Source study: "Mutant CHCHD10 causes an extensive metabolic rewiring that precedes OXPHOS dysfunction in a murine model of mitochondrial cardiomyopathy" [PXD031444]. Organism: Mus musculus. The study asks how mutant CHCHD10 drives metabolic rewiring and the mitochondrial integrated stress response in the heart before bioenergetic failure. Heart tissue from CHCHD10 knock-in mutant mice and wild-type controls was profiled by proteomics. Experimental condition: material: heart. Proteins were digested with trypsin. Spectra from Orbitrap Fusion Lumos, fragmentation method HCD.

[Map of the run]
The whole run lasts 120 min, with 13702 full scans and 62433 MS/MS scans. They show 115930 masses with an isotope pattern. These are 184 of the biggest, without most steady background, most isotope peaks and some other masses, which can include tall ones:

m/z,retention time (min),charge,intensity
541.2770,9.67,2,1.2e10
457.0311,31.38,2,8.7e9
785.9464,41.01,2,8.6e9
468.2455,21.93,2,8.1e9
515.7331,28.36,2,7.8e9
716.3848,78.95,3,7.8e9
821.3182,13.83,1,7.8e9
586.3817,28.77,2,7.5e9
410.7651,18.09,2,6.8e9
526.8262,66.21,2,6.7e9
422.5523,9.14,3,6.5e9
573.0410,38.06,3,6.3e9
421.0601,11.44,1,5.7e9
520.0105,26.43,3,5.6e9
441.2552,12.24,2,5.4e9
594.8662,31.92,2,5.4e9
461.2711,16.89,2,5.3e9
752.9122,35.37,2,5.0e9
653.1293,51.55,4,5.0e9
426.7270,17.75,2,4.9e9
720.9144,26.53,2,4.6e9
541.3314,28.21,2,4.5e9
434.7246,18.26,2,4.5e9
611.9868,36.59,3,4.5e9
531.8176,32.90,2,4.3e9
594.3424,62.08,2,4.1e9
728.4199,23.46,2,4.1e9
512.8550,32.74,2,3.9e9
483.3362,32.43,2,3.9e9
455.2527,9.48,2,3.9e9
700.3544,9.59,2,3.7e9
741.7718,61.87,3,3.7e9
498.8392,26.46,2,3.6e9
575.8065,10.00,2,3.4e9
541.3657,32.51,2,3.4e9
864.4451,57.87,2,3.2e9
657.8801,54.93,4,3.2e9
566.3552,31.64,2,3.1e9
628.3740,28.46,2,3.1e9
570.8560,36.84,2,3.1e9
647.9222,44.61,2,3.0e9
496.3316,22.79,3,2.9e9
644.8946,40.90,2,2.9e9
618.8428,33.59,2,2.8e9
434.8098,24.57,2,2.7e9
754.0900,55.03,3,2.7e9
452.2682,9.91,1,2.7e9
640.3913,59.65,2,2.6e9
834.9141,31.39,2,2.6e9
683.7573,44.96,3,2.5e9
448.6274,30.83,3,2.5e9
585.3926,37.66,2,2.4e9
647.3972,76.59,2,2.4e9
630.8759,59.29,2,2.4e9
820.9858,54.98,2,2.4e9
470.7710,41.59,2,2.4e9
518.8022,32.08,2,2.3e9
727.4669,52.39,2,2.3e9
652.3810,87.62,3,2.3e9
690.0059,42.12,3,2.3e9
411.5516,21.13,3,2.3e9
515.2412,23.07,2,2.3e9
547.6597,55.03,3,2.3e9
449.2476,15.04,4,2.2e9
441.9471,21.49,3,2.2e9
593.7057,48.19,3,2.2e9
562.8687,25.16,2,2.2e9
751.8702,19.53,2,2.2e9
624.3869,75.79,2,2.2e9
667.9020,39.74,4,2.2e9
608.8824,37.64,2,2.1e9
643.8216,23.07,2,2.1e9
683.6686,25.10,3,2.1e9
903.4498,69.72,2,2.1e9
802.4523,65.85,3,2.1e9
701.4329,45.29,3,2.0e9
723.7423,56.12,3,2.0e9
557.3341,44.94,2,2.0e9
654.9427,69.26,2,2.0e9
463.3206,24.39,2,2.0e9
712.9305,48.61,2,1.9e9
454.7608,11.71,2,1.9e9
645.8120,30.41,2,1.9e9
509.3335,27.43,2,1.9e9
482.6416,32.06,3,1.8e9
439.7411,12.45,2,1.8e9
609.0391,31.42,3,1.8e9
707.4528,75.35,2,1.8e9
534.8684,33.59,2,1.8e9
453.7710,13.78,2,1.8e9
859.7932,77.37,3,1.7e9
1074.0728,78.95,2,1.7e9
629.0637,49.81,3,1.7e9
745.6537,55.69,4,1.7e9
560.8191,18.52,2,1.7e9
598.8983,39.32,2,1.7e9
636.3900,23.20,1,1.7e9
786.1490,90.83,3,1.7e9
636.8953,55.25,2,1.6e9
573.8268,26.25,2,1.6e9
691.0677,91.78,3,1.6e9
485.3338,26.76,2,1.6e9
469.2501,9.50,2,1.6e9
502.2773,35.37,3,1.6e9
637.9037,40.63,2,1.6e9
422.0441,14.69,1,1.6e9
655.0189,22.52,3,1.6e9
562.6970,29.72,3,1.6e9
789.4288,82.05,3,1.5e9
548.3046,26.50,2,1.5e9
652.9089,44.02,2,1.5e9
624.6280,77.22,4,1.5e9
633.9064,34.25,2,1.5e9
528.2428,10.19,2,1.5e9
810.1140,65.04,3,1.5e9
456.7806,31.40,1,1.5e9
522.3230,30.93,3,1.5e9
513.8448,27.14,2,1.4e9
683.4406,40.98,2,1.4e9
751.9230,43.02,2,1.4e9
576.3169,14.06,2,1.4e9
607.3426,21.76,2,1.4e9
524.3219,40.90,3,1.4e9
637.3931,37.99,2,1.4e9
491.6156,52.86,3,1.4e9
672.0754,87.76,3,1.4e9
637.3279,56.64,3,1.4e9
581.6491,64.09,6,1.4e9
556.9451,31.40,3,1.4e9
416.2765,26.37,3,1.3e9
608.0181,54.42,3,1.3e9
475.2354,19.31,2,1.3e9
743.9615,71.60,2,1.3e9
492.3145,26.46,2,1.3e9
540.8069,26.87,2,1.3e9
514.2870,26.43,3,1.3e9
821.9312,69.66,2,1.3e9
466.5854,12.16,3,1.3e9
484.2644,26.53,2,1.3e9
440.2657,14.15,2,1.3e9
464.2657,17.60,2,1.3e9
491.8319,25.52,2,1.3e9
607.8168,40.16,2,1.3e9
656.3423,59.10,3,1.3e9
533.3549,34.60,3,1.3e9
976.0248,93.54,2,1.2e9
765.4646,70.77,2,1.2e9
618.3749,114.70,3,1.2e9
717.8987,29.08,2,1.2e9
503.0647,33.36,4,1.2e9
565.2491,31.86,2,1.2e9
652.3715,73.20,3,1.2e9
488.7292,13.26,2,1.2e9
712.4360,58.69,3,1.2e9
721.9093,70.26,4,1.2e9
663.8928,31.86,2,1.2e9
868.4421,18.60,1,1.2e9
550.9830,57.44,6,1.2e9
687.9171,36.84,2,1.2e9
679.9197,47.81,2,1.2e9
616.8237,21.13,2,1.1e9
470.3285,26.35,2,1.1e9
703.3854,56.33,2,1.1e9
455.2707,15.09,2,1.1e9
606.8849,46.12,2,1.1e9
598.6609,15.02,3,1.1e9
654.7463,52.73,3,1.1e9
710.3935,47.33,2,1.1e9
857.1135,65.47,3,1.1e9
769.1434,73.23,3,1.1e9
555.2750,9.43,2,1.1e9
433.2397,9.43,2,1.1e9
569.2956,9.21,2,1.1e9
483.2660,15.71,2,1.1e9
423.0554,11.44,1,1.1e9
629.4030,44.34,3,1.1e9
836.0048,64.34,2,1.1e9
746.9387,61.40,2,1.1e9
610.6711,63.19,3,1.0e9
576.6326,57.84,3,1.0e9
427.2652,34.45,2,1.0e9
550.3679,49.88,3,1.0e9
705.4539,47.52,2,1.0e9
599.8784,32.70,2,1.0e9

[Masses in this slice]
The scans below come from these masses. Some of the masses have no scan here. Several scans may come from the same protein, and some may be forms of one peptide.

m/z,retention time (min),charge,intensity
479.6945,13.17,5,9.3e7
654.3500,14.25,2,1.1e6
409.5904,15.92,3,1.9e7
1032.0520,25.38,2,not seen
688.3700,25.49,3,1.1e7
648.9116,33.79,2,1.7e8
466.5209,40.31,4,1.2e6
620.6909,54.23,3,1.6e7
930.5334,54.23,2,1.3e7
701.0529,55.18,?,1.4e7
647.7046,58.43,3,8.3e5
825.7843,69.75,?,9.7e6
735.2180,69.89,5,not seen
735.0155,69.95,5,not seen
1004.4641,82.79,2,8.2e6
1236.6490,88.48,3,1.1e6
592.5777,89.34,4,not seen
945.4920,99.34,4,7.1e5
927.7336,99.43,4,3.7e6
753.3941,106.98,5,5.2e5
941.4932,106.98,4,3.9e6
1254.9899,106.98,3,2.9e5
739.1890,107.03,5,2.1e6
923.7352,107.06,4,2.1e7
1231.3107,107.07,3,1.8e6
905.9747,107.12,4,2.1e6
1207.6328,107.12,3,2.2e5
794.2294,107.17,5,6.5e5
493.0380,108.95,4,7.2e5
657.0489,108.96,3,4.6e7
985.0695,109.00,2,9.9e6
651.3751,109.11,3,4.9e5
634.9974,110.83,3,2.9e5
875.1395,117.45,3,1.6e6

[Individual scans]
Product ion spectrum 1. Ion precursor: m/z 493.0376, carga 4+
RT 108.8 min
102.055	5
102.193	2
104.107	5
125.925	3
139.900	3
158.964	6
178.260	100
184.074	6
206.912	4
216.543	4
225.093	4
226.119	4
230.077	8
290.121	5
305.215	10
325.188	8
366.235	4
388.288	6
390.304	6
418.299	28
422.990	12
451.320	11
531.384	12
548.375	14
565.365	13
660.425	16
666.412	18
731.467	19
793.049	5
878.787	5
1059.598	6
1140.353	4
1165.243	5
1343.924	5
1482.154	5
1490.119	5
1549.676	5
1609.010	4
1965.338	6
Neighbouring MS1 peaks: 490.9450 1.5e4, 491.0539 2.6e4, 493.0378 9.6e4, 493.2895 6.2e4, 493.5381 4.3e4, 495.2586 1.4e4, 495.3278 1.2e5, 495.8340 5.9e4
Ranked matches:
1. (tmtpro)-LIEAVDNMLTNK(tmtpro), probability 99%
Protein: EH domain-containing protein 4 (Ehd4, Q9EQP2)
Peak identities: y1 451.320, y2 565.365, y3 666.412, b1 418.299, b2 531.384, b3 660.425, b4 731.467, b7 1059.598, a1 390.304, E immonium 102.055, whole tag 305.215

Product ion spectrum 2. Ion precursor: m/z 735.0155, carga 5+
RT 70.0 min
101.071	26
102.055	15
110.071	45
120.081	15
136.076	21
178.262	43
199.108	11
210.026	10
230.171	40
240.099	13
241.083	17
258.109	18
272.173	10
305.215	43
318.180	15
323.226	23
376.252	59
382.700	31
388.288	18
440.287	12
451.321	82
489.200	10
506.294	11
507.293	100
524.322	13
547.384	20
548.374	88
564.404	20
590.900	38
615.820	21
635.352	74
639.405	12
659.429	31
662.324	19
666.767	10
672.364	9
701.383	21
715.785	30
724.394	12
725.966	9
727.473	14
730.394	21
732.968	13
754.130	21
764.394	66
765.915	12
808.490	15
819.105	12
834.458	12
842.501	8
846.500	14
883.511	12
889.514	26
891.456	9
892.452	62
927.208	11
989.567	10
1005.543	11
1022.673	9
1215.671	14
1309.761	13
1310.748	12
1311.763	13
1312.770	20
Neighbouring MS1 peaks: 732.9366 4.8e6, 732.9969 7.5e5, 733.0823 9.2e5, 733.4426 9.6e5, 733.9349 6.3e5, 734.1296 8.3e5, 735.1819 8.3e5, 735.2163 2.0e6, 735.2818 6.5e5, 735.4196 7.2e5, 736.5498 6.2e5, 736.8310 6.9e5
Ranked matches:
1. (tmtpro)-AMQEQLENYDFTK(tmtpro)FHSLK(tmtpro)PK(tmtpro), probability 99%
Protein: EH domain-containing protein 4 (Ehd4, Q9EQP2)
Peak identities: y1 451.321, y2 548.374, y4++ 547.384, y5++ 590.900, y6++ 659.429, y7++ 732.968, y9+++ 666.767, y10+++ 715.785, y11+++ 754.130, y12+++ 808.490, y13+++ 846.500, y14+++ 889.514, y15+++ 927.208, b1 376.252, b2 507.293, b3 635.352, b4 764.394, b5 892.452, b6 1005.543, int(QE-H2O) 240.099, int(QE) 258.109, Q immonium 101.071, E immonium 102.055, H immonium 110.071, F immonium 120.081, Y immonium 136.076, whole tag 305.215

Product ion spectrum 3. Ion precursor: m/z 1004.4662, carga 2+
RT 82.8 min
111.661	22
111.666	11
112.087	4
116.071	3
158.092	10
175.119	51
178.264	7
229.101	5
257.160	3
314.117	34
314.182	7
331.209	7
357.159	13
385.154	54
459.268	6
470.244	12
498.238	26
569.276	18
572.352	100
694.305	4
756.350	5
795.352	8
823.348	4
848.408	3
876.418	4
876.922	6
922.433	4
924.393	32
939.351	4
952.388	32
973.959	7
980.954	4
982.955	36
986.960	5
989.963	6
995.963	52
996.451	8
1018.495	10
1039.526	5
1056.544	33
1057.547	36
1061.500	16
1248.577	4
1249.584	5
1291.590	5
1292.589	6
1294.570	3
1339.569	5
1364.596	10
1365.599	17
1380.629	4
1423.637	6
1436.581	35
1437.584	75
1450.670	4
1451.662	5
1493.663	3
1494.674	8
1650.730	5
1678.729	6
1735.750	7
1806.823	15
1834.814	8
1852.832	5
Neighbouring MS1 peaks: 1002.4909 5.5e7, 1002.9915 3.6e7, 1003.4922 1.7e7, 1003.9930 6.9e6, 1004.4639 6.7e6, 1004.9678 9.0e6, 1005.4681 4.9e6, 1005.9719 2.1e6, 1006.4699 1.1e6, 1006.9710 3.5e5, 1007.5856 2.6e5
Ranked matches: unknown

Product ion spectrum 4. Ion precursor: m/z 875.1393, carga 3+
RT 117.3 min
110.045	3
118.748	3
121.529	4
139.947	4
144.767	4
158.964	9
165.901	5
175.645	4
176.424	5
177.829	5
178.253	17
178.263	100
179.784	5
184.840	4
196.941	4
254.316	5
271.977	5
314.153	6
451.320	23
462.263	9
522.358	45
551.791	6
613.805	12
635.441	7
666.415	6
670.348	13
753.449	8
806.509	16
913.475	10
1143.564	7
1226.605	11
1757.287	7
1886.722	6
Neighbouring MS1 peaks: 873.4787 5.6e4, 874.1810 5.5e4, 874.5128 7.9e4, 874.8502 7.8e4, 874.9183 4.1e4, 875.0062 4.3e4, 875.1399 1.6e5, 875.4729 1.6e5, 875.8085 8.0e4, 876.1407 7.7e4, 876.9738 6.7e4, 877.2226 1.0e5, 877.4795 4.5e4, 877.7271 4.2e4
Ranked matches:
1. (tmtpro)-FTLSC(cam)TETLMSELGNIAK(tmtpro), probability 90%
Protein: Guanine deaminase (Gda, Q9R111)
Peak identities: y1 451.320, y2 522.358, y3 635.441, y5 806.509, b3 666.415, b4 753.449, b5 913.475, b7 1143.564, b8-H2O 1226.605

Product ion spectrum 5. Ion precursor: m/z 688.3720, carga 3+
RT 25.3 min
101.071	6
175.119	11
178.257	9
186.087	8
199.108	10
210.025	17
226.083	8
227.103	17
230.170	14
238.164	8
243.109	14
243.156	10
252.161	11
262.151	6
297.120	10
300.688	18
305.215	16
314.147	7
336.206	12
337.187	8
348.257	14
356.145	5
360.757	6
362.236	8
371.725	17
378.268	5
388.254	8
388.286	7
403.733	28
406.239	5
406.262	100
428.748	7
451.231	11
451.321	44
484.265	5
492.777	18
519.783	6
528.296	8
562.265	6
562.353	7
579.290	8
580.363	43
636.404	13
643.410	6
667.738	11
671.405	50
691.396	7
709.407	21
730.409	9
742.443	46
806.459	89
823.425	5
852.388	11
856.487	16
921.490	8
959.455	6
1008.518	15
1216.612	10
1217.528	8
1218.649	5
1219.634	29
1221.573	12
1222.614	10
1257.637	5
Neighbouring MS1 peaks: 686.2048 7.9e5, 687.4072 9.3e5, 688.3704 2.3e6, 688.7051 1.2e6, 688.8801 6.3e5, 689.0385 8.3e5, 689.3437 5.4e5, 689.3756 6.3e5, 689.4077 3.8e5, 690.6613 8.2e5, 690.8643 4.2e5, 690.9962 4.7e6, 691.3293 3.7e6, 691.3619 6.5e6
Ranked matches:
1. (tmtpro)-TPPAANQASDPEEK(tmtpro), probability 99%
Protein: Purkinje cell protein 4-like protein 1 (Pcp4l1, Q6W8Q3)
Peak identities: y1 451.321, y2 580.363, y3 709.407, y4 806.459, y4++ 403.733, y5 921.490, y6 1008.518, b1 406.262, b4 671.405, b5 742.443, b6 856.487, b10 1257.637, y2-H2O 562.353, y3-H2O 691.396, a1 378.268, a4 643.410, int(AN) 186.087, int(PE-CO) 199.108, int(PE) 227.103, int(NQ) 243.109, int(ANQ) 314.147, int(PPAA) 337.187, int(PEE) 356.145, int(PPAAN) 451.231, int(PPAANQ) 579.290, Q immonium 101.071, whole tag 305.215

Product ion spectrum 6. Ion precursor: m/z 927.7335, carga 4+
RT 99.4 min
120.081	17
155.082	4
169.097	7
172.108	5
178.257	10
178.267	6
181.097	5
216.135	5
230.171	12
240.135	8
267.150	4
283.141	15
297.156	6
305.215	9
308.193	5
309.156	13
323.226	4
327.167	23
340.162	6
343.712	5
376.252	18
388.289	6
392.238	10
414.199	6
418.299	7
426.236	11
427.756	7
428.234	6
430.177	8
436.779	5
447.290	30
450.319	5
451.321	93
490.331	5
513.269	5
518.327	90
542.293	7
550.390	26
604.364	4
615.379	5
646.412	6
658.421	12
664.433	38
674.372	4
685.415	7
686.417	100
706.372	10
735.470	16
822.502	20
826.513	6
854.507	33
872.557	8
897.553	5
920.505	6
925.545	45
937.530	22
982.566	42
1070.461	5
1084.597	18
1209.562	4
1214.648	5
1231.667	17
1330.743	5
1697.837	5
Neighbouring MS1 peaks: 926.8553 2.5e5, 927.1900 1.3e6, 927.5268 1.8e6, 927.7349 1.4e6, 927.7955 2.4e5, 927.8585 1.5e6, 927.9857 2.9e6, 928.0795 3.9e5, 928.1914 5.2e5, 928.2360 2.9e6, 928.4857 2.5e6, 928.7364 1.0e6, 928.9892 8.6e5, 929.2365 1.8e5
Ranked matches:
1. (tmtpro)-AAAPAPAAGP(ox)GQMSFTFASPTQVFFDSANVK(tmtpro), probability 50%
2. (tmtpro)-AAAPAPAAGPGQM(ox)SFTFASPTQVFFDSANVK(tmtpro), probability 45%
The site of the modification is ambiguous.
Protein: ATP synthase F(1) complex subunit delta, mitochondrial (Atp5f1d, Q9D3D9)
Peak identities for the leading candidate: y1 451.321, y2 550.390, y3 664.433, y4 735.470, y5 822.502, y6 937.530, y7 1084.597, y8 1231.667, y9 1330.743, b1 376.252, b2 447.290, b3 518.327, b4 615.379, b5 686.417, b7 854.507, b8 925.545, b9 982.566, y6-NH3 920.505, y8-NH3 1214.648, a3 490.331, a5 658.421, a7 826.513, a8 897.553, int(AP) 169.097, int(AAP) 240.135, int(PAAG) 297.156, int(PTQ-H2O) 309.156, int(PTQ) 327.167, int(SPTQ) 414.199, int(PTQV) 426.236, int(P(ox)GQM) 430.177, F immonium 120.081, whole tag 305.215

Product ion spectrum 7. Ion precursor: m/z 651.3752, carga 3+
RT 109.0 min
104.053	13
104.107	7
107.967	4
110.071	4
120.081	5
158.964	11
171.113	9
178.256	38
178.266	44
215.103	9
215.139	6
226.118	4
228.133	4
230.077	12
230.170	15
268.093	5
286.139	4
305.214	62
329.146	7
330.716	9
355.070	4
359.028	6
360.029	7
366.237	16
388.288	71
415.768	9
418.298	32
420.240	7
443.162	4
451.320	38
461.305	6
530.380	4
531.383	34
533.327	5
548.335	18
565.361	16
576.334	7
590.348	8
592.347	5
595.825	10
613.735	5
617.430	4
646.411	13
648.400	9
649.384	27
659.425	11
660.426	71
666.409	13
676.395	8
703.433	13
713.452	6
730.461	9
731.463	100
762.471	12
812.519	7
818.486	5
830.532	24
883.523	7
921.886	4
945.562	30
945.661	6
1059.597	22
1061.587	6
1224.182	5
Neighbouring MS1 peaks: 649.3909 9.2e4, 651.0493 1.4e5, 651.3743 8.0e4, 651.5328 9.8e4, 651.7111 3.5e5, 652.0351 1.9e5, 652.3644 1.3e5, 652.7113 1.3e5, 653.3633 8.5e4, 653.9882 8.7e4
Ranked matches: no reliable match

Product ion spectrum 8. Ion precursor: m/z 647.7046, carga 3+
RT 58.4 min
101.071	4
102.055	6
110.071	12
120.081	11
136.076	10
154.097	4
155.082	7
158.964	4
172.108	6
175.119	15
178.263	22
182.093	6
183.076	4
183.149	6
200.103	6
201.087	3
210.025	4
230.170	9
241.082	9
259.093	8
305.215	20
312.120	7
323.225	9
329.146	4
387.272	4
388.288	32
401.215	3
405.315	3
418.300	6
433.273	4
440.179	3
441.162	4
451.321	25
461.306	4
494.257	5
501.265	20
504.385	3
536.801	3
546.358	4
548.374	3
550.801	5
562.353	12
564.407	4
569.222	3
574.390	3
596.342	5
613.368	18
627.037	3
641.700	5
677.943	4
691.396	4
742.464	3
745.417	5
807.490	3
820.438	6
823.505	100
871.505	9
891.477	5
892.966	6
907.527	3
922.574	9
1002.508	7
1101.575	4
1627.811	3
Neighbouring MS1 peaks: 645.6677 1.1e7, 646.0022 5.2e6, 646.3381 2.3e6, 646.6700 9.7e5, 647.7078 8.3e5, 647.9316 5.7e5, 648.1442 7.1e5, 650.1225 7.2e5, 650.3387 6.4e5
Ranked matches:
1. QAEEEK(tmtpro)VPLPELVR, probability 99%
Protein: Ubiquitin carboxyl-terminal hydrolase 5 (Usp5, P56399)
Peak identities: y1 175.119, y3 387.272, y5 613.368, y7 823.505, y8 922.574, y9++ 677.943, y10++ 742.464, y12++ 871.505, b2 200.103, b3 329.146, y5-NH3 596.342, b2-H2O 182.093, b2-NH3 183.076, b3-NH3 312.120, b4-H2O 440.179, b4-NH3 441.162, b5-H2O 569.222, b6-NH3 1002.508, b6-H2O++ 501.265, b7-NH3 1101.575, b7-H2O++ 550.801, a1 101.071, a2 172.108, prec-H2O+++ 641.700, int(AE) 201.087, int(EE-H2O) 241.082, int(EE) 259.093, int(EK(tmtpro)) 562.353, int(EEK(tmtpro)) 691.396, int(EEEK(tmtpro)) 820.438, E immonium 102.055, whole tag 305.215

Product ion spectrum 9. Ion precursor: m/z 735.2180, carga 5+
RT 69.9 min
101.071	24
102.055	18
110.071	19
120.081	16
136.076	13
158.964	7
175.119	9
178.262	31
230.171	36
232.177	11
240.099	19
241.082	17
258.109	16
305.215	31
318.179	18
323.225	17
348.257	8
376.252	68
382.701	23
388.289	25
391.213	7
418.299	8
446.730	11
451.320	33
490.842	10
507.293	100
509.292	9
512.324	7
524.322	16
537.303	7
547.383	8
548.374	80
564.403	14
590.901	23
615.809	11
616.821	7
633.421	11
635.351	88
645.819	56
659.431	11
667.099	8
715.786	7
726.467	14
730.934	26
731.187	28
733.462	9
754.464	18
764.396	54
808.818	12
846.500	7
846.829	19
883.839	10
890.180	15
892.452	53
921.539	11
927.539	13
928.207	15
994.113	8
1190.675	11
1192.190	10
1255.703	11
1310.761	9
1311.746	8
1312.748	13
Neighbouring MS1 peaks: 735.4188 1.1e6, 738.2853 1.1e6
Ranked matches:
1. (tmtpro)-AMQEQLENYDFTK(tmtpro)FHSLK(tmtpro)PK(tmtpro) selected as M+1, probability 95%
Protein: EH domain-containing protein 4 (Ehd4, Q9EQP2)
Peak identities: y1 451.320, y2 548.374, y3++ 490.842, y4++ 547.383, y5++ 590.901, y6++ 659.431, y10+++ 715.786, y13+++ 846.500, b1 376.252, b2 507.293, b3 635.351, b4 764.396, b5 892.452, a1 348.257, int(QE-H2O) 240.099, int(QE) 258.109, Q immonium 101.071, E immonium 102.055, H immonium 110.071, F immonium 120.081, Y immonium 136.076, whole tag 305.215, y13+++ M+1 846.829

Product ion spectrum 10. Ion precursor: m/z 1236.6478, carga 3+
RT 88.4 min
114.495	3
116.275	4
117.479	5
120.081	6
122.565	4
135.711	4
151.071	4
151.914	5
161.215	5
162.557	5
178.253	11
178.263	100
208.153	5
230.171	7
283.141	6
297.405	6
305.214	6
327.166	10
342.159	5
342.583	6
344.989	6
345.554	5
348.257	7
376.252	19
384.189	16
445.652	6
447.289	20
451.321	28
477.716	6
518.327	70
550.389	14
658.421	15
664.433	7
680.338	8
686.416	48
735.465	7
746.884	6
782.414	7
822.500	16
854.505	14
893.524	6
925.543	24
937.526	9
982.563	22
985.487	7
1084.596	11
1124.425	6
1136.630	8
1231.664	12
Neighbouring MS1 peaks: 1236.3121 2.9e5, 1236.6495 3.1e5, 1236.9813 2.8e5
Ranked matches:
1. (tmtpro)-AAAPAPAAGPGQM(ox)SFTFASPTQVFFDSANVK(tmtpro), probability 70%
2. (tmtpro)-AAAPAPAAGP(ox)GQMSFTFASPTQVFFDSANVK(tmtpro), probability 20%
3. (tmtpro)-AAAPAPAAGPGQMSFTFASP(ox)TQVFFDSANVK(tmtpro), probability 5%
The site of the modification is ambiguous.
Protein: ATP synthase F(1) complex subunit delta, mitochondrial (Atp5f1d, Q9D3D9)
Peak identities for the leading candidate: y1 451.321, y2 550.389, y3 664.433, y4 735.465, y5 822.500, y6 937.526, y7 1084.596, y8 1231.664, b1 376.252, b2 447.289, b3 518.327, b5 686.416, b7 854.505, b8 925.543, b9 982.563, b11 1136.630, a1 348.257, a5 658.421, int(PGQ) 283.141, int(PTQ) 327.166, F immonium 120.081, whole tag 305.214

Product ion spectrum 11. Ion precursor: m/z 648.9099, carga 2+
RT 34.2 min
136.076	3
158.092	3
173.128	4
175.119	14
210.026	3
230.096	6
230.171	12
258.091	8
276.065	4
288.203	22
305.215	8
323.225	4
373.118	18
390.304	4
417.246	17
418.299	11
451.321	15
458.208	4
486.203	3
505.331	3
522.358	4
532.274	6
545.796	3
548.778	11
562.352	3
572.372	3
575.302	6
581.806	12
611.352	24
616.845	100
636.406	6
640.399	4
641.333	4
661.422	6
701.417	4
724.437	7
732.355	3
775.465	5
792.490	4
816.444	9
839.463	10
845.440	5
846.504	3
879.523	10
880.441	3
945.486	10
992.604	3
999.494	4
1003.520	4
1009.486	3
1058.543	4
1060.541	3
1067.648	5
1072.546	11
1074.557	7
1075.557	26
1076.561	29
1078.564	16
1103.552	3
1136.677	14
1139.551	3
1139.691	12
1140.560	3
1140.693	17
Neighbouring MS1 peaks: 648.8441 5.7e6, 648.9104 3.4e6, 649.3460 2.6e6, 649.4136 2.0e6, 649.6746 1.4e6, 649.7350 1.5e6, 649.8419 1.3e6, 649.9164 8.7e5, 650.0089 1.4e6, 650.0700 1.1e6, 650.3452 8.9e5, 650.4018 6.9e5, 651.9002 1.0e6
Ranked matches:
1. (tmtpro)-ISGVNAK(tmtpro), probability 90%
Protein: EH domain-containing protein 4 (Ehd4, Q9EQP2)
Peak identities: y1 451.321, y2 522.358, y3 636.406, y5 792.490, y6 879.523, b1 418.299, b2 505.331, b3 562.352, b4 661.422, b5 775.465, b6 846.504, a1 390.304, prec-NH3++ 640.399, whole tag 305.215
Probably mixed in: (tmtpro)-M(ox)LAEDELR (2+), giving y1 175.119, y2 288.203, y3 417.246, y4 532.274, y6 732.355, y7 845.440, b5 880.441, b6 1009.486

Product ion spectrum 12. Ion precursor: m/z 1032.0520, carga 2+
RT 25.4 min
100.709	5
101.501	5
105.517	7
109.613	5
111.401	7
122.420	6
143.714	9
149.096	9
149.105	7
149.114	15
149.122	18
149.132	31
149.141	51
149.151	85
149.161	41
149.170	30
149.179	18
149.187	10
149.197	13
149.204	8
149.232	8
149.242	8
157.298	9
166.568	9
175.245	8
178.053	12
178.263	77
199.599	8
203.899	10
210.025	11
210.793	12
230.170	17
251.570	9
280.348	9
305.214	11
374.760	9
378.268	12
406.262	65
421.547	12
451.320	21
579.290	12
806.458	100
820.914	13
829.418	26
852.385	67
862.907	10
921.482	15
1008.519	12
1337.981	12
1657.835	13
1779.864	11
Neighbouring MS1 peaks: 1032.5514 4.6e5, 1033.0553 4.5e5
Same neutral mass as scan 5, at another charge and at about the same time. Recurring here: that scan's b1, y1, y4, y5 and y6.
Ranked matches:
1. (tmtpro)-TPPAANQASDPEEK(tmtpro), probability 90%
Protein: Purkinje cell protein 4-like protein 1 (Pcp4l1, Q6W8Q3)
Peak identities: y1 451.320, y4 806.458, y5 921.482, y6 1008.519, y13 1657.835, y13++ 829.418, b1 406.262, y13-NH3++ 820.914, a1 378.268, int(PPAANQ) 579.290, whole tag 305.214

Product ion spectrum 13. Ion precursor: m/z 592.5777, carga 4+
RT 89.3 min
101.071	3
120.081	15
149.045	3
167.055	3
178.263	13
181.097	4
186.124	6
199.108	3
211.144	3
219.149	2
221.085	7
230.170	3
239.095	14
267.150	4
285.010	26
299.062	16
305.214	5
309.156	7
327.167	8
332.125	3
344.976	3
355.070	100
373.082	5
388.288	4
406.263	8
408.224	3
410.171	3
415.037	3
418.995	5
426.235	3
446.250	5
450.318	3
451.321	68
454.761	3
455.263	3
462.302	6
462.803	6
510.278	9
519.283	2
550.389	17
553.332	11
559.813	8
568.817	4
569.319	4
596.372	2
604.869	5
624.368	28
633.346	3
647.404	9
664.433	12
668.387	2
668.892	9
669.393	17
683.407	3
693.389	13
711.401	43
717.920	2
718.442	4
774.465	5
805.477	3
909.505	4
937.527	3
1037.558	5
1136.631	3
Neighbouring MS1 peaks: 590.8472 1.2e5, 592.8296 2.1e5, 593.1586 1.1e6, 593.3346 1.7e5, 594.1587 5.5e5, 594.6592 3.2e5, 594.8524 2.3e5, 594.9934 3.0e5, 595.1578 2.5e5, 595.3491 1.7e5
Ranked matches:
1. (tmtpro)-TFASPTQVFFDSANVK(tmtpro), probability 99%
Protein: ATP synthase F(1) complex subunit delta, mitochondrial (Atp5f1d, Q9D3D9)
Peak identities: y1 451.321, y2 550.389, y3 664.433, y6 937.527, b1 406.263, b2 553.332, b3 624.368, b4 711.401, b6 909.505, b7 1037.558, b8 1136.631, y3-NH3 647.404, y4-NH3 718.442, y5-NH3 805.477, b4-H2O 693.389, a3 596.372, a4 683.407, int(PT-H2O) 181.097, int(PT) 199.108, int(PTQ-H2O) 309.156, int(PTQ) 327.167, int(FFD) 410.171, int(PTQV) 426.235, Q immonium 101.071, F immonium 120.081, whole tag 305.214

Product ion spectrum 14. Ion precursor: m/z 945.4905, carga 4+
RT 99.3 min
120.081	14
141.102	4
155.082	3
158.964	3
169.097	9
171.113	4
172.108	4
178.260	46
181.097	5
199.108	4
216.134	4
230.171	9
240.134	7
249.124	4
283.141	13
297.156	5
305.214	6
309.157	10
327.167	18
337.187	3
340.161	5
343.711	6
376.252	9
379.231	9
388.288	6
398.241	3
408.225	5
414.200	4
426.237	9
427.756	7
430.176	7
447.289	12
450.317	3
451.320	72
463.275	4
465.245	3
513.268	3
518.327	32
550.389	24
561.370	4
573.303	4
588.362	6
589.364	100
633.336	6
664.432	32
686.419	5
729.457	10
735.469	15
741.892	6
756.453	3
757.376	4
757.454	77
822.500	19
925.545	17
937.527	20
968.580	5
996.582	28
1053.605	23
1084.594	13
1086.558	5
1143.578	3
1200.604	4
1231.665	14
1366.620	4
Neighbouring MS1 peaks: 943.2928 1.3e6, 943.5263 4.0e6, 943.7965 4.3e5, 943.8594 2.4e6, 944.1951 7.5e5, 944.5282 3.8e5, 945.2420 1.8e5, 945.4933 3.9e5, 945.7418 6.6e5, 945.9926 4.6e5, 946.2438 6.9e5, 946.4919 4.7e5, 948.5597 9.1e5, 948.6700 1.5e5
Against scan 13, this peptide measures about 1411.65 Da heavier. The peaks in common include that scan's y1, y2, y3 and y6.
Ranked matches:
1. (tmtpro)-AAAAPAPAAGP(ox)GQMSFTFASPTQVFFDSANVK(tmtpro), probability 55%
2. (tmtpro)-AAAAPAPAAGPGQM(ox)SFTFASPTQVFFDSANVK(tmtpro), probability 40%
The site of the modification is ambiguous.
Protein: ATP synthase F(1) complex subunit delta, mitochondrial (Atp5f1d, Q9D3D9)
Peak identities for the leading candidate: y1 451.320, y2 550.389, y3 664.432, y4 735.469, y5 822.500, y6 937.527, y7 1084.594, y8 1231.665, b1 376.252, b2 447.289, b3 518.327, b4 589.364, b5 686.419, b6 757.454, b8 925.545, b9 996.582, b10 1053.605, a4 561.370, a6 729.457, a9 968.580, int(AP-CO) 141.102, int(AP) 169.097, int(PT-CO) 171.113, int(PT-H2O) 181.097, int(PT) 199.108, int(AAP) 240.134, int(FT) 249.124, int(PAAG) 297.156, int(PTQ-H2O) 309.157, int(PTQ) 327.167, int(APAP) 337.187, int(PAPAA) 408.225, int(SPTQ) 414.200, int(PTQV) 426.237, int(P(ox)GQM) 430.176, int(PAPAAG) 465.245, int(PTQVF) 573.303, F immonium 120.081, whole tag 305.214

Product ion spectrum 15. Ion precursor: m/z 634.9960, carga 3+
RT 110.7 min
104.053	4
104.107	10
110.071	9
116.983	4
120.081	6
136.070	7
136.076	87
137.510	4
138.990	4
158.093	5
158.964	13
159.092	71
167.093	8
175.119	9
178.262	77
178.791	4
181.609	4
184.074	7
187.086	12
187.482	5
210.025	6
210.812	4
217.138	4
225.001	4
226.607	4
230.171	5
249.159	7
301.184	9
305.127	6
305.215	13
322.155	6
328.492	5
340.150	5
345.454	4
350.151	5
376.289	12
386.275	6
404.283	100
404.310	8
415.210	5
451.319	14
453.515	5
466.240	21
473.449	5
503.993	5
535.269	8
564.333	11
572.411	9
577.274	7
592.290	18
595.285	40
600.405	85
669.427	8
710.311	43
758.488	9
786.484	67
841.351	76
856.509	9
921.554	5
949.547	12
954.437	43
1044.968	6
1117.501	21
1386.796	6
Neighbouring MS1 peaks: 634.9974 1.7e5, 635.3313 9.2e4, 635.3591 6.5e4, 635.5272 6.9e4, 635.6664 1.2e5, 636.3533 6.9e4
Ranked matches:
1. (tmtpro)-VPVWYIMDEFGSR, probability 99%
Protein: Tubulin--tyrosine ligase-like protein 12 (Ttll12, Q3UDE2)
Peak identities: y1 175.119, y4 466.240, y5 595.285, y6 710.311, y7 841.351, y8 954.437, y9 1117.501, b1 404.283, b3 600.405, b4 786.484, b5 949.547, y1-NH3 158.093, y5-H2O 577.274, a1 376.289, a3 572.411, a4 758.488, a5 921.554, int(WY-CO) 322.155, int(WY) 350.151, M immonium 104.053, F immonium 120.081, Y immonium 136.076, W immonium 159.092, whole tag 305.215

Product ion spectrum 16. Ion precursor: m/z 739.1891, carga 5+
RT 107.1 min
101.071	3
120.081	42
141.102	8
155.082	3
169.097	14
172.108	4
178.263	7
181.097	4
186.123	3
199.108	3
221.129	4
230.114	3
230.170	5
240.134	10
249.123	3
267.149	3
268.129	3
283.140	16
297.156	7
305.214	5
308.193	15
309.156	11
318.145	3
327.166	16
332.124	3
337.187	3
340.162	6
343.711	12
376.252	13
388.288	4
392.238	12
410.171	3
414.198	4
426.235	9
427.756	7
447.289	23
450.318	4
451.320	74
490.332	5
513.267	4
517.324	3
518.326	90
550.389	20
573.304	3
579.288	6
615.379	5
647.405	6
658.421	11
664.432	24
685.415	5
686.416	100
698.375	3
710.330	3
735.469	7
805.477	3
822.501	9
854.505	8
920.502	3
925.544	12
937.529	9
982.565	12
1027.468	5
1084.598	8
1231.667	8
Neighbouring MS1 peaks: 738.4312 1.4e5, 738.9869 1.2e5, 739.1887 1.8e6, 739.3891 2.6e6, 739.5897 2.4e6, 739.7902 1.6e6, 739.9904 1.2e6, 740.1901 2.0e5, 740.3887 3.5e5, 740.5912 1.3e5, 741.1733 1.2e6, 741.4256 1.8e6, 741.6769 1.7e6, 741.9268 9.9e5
Against scan 13, the neutral mass is about 1324.63 Da heavier. Recurring here: that scan's y1, y2, y3 and y6.
Ranked matches:
1. (tmtpro)-AAAPAPAAGPGQMSFTFASPTQVFFDSANVK(tmtpro), probability 99%
Protein: ATP synthase F(1) complex subunit delta, mitochondrial (Atp5f1d, Q9D3D9)
Peak identities: y1 451.320, y2 550.389, y3 664.432, y4 735.469, y5 822.501, y6 937.529, y7 1084.598, y8 1231.667, b1 376.252, b2 447.289, b3 518.326, b4 615.379, b5 686.416, b7 854.505, b8 925.544, b9 982.565, y3-NH3 647.405, y5-NH3 805.477, y6-NH3 920.502, a3 490.332, a5 658.421, int(AP-CO) 141.102, int(GP) 155.082, int(AP) 169.097, int(PT-H2O) 181.097, int(PT) 199.108, int(FT-CO) 221.129, int(TQ) 230.114, int(AAP) 240.134, int(FT) 249.123, int(PGQ) 283.140, int(PAAG) 297.156, int(PTQ-H2O) 309.156, int(PTQ) 327.166, int(APAP) 337.187, int(GPGQ) 340.162, int(FFD) 410.171, int(SPTQ) 414.198, int(PTQV) 426.235, int(PTQVF) 573.304, Q immonium 101.071, F immonium 120.081, whole tag 305.214

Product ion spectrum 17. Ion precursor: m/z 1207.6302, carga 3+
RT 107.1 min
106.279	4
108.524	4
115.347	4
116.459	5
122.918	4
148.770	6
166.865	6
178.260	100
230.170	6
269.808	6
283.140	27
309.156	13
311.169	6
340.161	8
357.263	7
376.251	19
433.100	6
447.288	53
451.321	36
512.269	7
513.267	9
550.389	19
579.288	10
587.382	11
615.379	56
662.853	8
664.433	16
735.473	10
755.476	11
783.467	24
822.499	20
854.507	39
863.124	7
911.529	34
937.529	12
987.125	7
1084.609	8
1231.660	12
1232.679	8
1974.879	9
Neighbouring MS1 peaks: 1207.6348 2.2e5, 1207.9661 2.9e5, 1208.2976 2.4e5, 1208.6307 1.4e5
Compared with scan 16, the neutral mass is about 71.04 Da lighter. The peaks in common include scan 16's y1, y2, y3, y4, y5, y6, y7 and y8. Moved by the same mass: scan 16's b5 to 615.379 (b4 here), b7 to 783.467 (b6 here), b8 to 854.507 (b7 here), b9 to 911.529 (b8 here).
Ranked matches:
1. (tmtpro)-AAPAPAAGPGQMSFTFASPTQVFFDSANVK(tmtpro), probability 90%
Protein: ATP synthase F(1) complex subunit delta, mitochondrial (Atp5f1d, Q9D3D9)
Peak identities: y1 451.321, y2 550.389, y3 664.433, y4 735.473, y5 822.499, y6 937.529, y7 1084.609, y8 1231.660, b1 376.251, b2 447.288, b4 615.379, b6 783.467, b7 854.507, b8 911.529, a4 587.382, a6 755.476, int(PGQ) 283.140, int(APAA) 311.169, int(GPGQ) 340.161

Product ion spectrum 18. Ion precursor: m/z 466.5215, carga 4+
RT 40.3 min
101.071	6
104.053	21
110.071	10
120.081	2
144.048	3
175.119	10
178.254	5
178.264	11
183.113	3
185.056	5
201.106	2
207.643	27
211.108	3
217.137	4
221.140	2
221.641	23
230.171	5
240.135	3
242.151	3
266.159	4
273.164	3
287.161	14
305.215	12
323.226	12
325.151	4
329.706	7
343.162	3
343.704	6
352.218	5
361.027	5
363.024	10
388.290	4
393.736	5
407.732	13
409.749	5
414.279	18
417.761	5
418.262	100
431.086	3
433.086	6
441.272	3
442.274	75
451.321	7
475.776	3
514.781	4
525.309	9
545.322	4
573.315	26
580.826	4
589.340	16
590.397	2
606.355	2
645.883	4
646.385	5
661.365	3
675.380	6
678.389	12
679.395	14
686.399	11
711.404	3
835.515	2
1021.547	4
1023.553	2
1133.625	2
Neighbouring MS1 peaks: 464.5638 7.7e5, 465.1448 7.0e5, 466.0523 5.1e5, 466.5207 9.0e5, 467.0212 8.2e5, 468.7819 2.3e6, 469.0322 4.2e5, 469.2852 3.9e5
Ranked matches:
1. (tmtpro)-HMLQVDPMK(tmtpro)R, probability 99%
Protein: 5'-AMP-activated protein kinase catalytic subunit alpha-1 (Prkaa1, Q5EG47)
Peak identities: y1 175.119, y4 835.515, y4++ 418.262, y5++ 475.776, y6++ 525.309, y7++ 589.340, y8++ 645.883, y9++ 711.404, b1 442.274, b1++ 221.641, b2 573.315, b2++ 287.161, b3 686.399, b3++ 343.704, b4++ 407.732, b6++ 514.781, y2-NH3 590.397, y4-NH3++ 409.749, y7-NH3++ 580.826, a1 414.279, a2 545.322, int(LQ) 242.151, int(QVD) 343.162, Q immonium 101.071, M immonium 104.053, H immonium 110.071, whole tag 305.215, y8++ M+1 646.385

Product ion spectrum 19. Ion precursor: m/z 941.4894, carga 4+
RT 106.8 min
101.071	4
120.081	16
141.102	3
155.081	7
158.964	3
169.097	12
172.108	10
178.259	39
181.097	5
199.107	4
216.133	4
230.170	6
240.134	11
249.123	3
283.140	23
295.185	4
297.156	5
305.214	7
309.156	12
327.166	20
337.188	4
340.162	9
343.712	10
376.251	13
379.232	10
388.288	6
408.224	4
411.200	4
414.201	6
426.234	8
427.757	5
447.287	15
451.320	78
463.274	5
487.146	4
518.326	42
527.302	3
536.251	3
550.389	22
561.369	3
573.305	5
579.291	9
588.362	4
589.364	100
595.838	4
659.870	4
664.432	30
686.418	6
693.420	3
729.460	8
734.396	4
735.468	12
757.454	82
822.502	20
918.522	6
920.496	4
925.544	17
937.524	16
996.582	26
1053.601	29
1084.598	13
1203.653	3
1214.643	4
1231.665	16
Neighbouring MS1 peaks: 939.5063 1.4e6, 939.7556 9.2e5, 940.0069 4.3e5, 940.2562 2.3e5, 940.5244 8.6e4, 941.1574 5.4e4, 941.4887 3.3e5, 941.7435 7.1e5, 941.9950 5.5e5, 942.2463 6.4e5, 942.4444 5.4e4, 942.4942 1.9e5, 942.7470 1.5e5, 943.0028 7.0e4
Relative to scan 16, the neutral mass is about 71.02 Da heavier. Recurring here: scan 16's y1, y2, y3, y4, y5, y6, y7 and y8. Moved by the same mass: scan 16's b5 to 757.454 (b6 here), b7 to 925.544 (b8 here), b8 to 996.582 (b9 here), b9 to 1053.601 (b10 here).
Ranked matches:
1. (tmtpro)-AAAAPAPAAGPGQMSFTFASPTQVFFDSANVK(tmtpro), probability 99%
Protein: ATP synthase F(1) complex subunit delta, mitochondrial (Atp5f1d, Q9D3D9)
Peak identities: y1 451.320, y2 550.389, y3 664.432, y4 735.468, y5 822.502, y6 937.524, y7 1084.598, y8 1231.665, b1 376.251, b2 447.287, b3 518.326, b4 589.364, b5 686.418, b6 757.454, b8 925.544, b9 996.582, b10 1053.601, y6-NH3 920.496, y8-NH3 1214.643, a4 561.369, a6 729.460, int(AP-CO) 141.102, int(GP) 155.081, int(AP) 169.097, int(PT-H2O) 181.097, int(PT) 199.107, int(AAP) 240.134, int(FT) 249.123, int(PGQ) 283.140, int(PAAG) 297.156, int(PTQ-H2O) 309.156, int(PTQ) 327.166, int(APAP) 337.188, int(GPGQ) 340.162, int(PAPAA) 408.224, int(SPTQ) 414.201, int(PTQV) 426.234, int(PTQVF) 573.305, Q immonium 101.071, F immonium 120.081, whole tag 305.214

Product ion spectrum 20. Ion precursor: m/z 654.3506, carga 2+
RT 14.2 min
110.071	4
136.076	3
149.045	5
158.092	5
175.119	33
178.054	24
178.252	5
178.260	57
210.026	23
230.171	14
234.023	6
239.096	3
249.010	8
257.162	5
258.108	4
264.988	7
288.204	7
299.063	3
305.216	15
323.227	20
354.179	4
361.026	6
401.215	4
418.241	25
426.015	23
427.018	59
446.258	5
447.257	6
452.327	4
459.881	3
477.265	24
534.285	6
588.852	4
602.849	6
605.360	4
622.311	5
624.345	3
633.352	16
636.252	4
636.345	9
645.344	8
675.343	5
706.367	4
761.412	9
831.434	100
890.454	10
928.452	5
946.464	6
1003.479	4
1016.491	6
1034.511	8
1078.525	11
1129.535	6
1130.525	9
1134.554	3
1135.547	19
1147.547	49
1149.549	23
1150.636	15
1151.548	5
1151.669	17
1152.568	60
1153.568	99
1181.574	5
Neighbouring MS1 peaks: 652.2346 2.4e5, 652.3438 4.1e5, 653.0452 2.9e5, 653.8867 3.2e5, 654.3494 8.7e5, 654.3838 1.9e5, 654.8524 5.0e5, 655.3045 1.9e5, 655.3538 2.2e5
Ranked matches:
1. (tmtpro)-GN(deam)GVQEGSVR, probability 99%
Protein: Mitochondrial coenzyme A transporter SLC25A42 (Slc25a42, Q8R0Y8)
Peak identities: y1 175.119, y4 418.241, y6 675.343, y8 831.434, y9 946.464, b2 477.265, b3 534.285, b4 633.352, b5 761.412, b6 890.454, b8 1034.511, y1-NH3 158.092, y2-NH3 257.162, y4-NH3 401.215, y9-H2O 928.452, b8-H2O 1016.491, a4 605.360, prec-H2O++ 645.344, whole tag 305.216

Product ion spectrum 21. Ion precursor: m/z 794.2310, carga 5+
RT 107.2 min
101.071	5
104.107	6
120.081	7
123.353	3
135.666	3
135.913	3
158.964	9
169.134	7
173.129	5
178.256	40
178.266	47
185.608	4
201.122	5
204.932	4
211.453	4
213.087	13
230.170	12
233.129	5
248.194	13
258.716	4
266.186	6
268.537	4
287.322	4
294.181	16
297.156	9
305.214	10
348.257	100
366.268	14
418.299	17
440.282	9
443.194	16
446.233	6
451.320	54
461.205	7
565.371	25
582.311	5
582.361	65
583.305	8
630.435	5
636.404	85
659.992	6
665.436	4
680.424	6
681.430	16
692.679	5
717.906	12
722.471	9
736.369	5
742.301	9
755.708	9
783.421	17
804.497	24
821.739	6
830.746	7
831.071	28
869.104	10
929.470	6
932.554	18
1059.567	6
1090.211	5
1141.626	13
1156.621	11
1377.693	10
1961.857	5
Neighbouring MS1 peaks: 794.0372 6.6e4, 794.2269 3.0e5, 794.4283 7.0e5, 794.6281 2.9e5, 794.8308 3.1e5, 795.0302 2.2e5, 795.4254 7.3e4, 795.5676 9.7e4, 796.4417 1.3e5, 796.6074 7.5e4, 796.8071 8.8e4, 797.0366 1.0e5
Ranked matches: unassigned

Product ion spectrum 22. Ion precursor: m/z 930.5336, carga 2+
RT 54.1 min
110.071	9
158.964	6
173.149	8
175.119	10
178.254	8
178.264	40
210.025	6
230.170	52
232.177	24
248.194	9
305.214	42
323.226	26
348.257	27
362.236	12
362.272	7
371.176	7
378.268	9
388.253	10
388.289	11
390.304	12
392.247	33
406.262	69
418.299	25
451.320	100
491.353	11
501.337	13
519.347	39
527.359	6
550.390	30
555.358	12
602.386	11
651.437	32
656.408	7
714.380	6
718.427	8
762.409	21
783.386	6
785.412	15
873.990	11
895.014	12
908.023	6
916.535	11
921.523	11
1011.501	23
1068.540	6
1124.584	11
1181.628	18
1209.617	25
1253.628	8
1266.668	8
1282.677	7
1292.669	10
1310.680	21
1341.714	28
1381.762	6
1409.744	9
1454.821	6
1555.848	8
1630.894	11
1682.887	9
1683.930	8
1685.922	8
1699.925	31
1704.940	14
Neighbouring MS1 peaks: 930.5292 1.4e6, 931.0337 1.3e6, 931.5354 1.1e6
Ranked matches:
1. (tmtpro)-TLYEQEIEVK(tmtpro), probability 99%
Protein: Procollagen galactosyltransferase 2 (Colgalt2, Q6NVG7)
Peak identities: y1 451.320, y2 550.390, y8 1341.714, y9 1454.821, b1 406.262, b2 519.347, b6 1068.540, b7 1181.628, b8 1310.680, b9 1409.744, b2-H2O 501.337, b8-H2O 1292.669, a1 378.268, a2 491.353, a8 1282.677, a9 1381.762, prec-H2O++ 921.523, whole tag 305.214

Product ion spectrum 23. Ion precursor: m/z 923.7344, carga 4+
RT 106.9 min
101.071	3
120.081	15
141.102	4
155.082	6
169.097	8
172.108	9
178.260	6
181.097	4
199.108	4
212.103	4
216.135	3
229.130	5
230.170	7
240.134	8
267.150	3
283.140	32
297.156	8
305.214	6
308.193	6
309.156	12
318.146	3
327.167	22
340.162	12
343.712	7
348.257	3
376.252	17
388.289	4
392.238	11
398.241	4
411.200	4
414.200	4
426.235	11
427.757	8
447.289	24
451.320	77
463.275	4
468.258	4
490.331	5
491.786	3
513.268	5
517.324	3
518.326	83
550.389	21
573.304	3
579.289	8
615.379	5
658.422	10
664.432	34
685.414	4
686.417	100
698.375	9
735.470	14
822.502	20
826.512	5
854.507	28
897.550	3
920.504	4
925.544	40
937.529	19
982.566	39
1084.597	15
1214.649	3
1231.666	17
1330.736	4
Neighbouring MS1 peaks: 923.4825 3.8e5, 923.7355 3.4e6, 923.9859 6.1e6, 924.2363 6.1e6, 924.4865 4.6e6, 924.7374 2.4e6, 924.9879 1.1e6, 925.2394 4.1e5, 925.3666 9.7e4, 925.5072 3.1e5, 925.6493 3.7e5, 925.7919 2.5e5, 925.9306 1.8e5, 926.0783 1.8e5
Same neutral mass as scan 16, in a different charge state and at about the same time. The peaks in common include scan 16's y1, y2, y3, y4, y5, y6, y7 and y8.
Ranked matches:
1. (tmtpro)-AAAPAPAAGPGQMSFTFASPTQVFFDSANVK(tmtpro), probability 99%
Protein: ATP synthase F(1) complex subunit delta, mitochondrial (Atp5f1d, Q9D3D9)
Peak identities: y1 451.320, y2 550.389, y3 664.432, y4 735.470, y5 822.502, y6 937.529, y7 1084.597, y8 1231.666, y9 1330.736, b1 376.252, b2 447.289, b3 518.326, b4 615.379, b5 686.417, b7 854.507, b8 925.544, b9 982.566, y6-NH3 920.504, y8-NH3 1214.649, a1 348.257, a3 490.331, a5 658.422, a7 826.512, a8 897.550, int(AP-CO) 141.102, int(GP) 155.082, int(AP) 169.097, int(PT-H2O) 181.097, int(PT) 199.108, int(GPG) 212.103, int(AAP) 240.134, int(PGQ) 283.140, int(PAAG) 297.156, int(PTQ-H2O) 309.156, int(PTQ) 327.167, int(GPGQ) 340.162, int(SPTQ) 414.200, int(PTQV) 426.235, int(PTQVF) 573.304, Q immonium 101.071, F immonium 120.081, whole tag 305.214

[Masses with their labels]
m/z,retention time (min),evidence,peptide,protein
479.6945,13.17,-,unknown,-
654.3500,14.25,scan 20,(tmtpro)-GN(deam)GVQEGSVR,Slc25a42
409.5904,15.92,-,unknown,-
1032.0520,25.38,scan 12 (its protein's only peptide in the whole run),(tmtpro)-TPPAANQASDPEEK(tmtpro),Pcp4l1 (rests on one peptide)
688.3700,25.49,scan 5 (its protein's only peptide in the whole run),(tmtpro)-TPPAANQASDPEEK(tmtpro),Pcp4l1 (rests on one peptide)
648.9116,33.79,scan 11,(tmtpro)-ISGVNAK(tmtpro),Ehd4
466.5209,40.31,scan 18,(tmtpro)-HMLQVDPMK(tmtpro)R,Prkaa1
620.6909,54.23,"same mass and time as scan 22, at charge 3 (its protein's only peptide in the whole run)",(tmtpro)-TLYEQEIEVK(tmtpro),Colgalt2 (rests on one peptide)
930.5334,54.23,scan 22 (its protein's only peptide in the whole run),(tmtpro)-TLYEQEIEVK(tmtpro),Colgalt2 (rests on one peptide)
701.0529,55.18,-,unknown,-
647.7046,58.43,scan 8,QAEEEK(tmtpro)VPLPELVR,Usp5
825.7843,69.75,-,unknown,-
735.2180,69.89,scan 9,(tmtpro)-AMQEQLENYDFTK(tmtpro)FHSLK(tmtpro)PK(tmtpro) selected as M+1,Ehd4
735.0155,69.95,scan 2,(tmtpro)-AMQEQLENYDFTK(tmtpro)FHSLK(tmtpro)PK(tmtpro),Ehd4
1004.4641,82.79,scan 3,unknown,-
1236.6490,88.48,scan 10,(tmtpro)-AAAPAPAAGPGQM(ox)SFTFASPTQVFFDSANVK(tmtpro) (site uncertain),Atp5f1d
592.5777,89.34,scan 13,(tmtpro)-TFASPTQVFFDSANVK(tmtpro),Atp5f1d
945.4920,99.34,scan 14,(tmtpro)-AAAAPAPAAGP(ox)GQMSFTFASPTQVFFDSANVK(tmtpro) (site uncertain),Atp5f1d
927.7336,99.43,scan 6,(tmtpro)-AAAPAPAAGP(ox)GQMSFTFASPTQVFFDSANVK(tmtpro) (site uncertain),Atp5f1d
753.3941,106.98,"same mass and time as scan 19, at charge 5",(tmtpro)-AAAAPAPAAGPGQMSFTFASPTQVFFDSANVK(tmtpro),Atp5f1d
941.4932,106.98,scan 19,(tmtpro)-AAAAPAPAAGPGQMSFTFASPTQVFFDSANVK(tmtpro),Atp5f1d
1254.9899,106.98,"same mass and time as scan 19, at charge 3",(tmtpro)-AAAAPAPAAGPGQMSFTFASPTQVFFDSANVK(tmtpro),Atp5f1d
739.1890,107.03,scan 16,(tmtpro)-AAAPAPAAGPGQMSFTFASPTQVFFDSANVK(tmtpro),Atp5f1d
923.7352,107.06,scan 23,(tmtpro)-AAAPAPAAGPGQMSFTFASPTQVFFDSANVK(tmtpro),Atp5f1d
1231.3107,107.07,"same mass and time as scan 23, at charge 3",(tmtpro)-AAAPAPAAGPGQMSFTFASPTQVFFDSANVK(tmtpro),Atp5f1d
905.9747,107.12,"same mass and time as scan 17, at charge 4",(tmtpro)-AAPAPAAGPGQMSFTFASPTQVFFDSANVK(tmtpro),Atp5f1d
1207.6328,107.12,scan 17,(tmtpro)-AAPAPAAGPGQMSFTFASPTQVFFDSANVK(tmtpro),Atp5f1d
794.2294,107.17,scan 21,unknown,-
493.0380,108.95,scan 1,(tmtpro)-LIEAVDNMLTNK(tmtpro),Ehd4
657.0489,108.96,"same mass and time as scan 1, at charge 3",(tmtpro)-LIEAVDNMLTNK(tmtpro),Ehd4
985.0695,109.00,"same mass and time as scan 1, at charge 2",(tmtpro)-LIEAVDNMLTNK(tmtpro),Ehd4
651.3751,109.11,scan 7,unknown,-
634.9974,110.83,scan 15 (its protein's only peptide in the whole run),(tmtpro)-VPVWYIMDEFGSR,Ttll12 (rests on one peptide)
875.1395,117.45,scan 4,(tmtpro)-FTLSC(cam)TETLMSELGNIAK(tmtpro),Gda

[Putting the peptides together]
- Scans 1, 2, 9 and 11: 3 peptides of EH domain-containing protein 4 (Ehd4, Q9EQP2). These scans cover residues 361-392 and 465-471 of its 541 residues.
- Scans 6, 10, 13, 14, 16, 17, 19 and 23: 4 peptides of ATP synthase F(1) complex subunit delta, mitochondrial (Atp5f1d, Q9D3D9). These scans cover residues 25-56 of its 168 residues.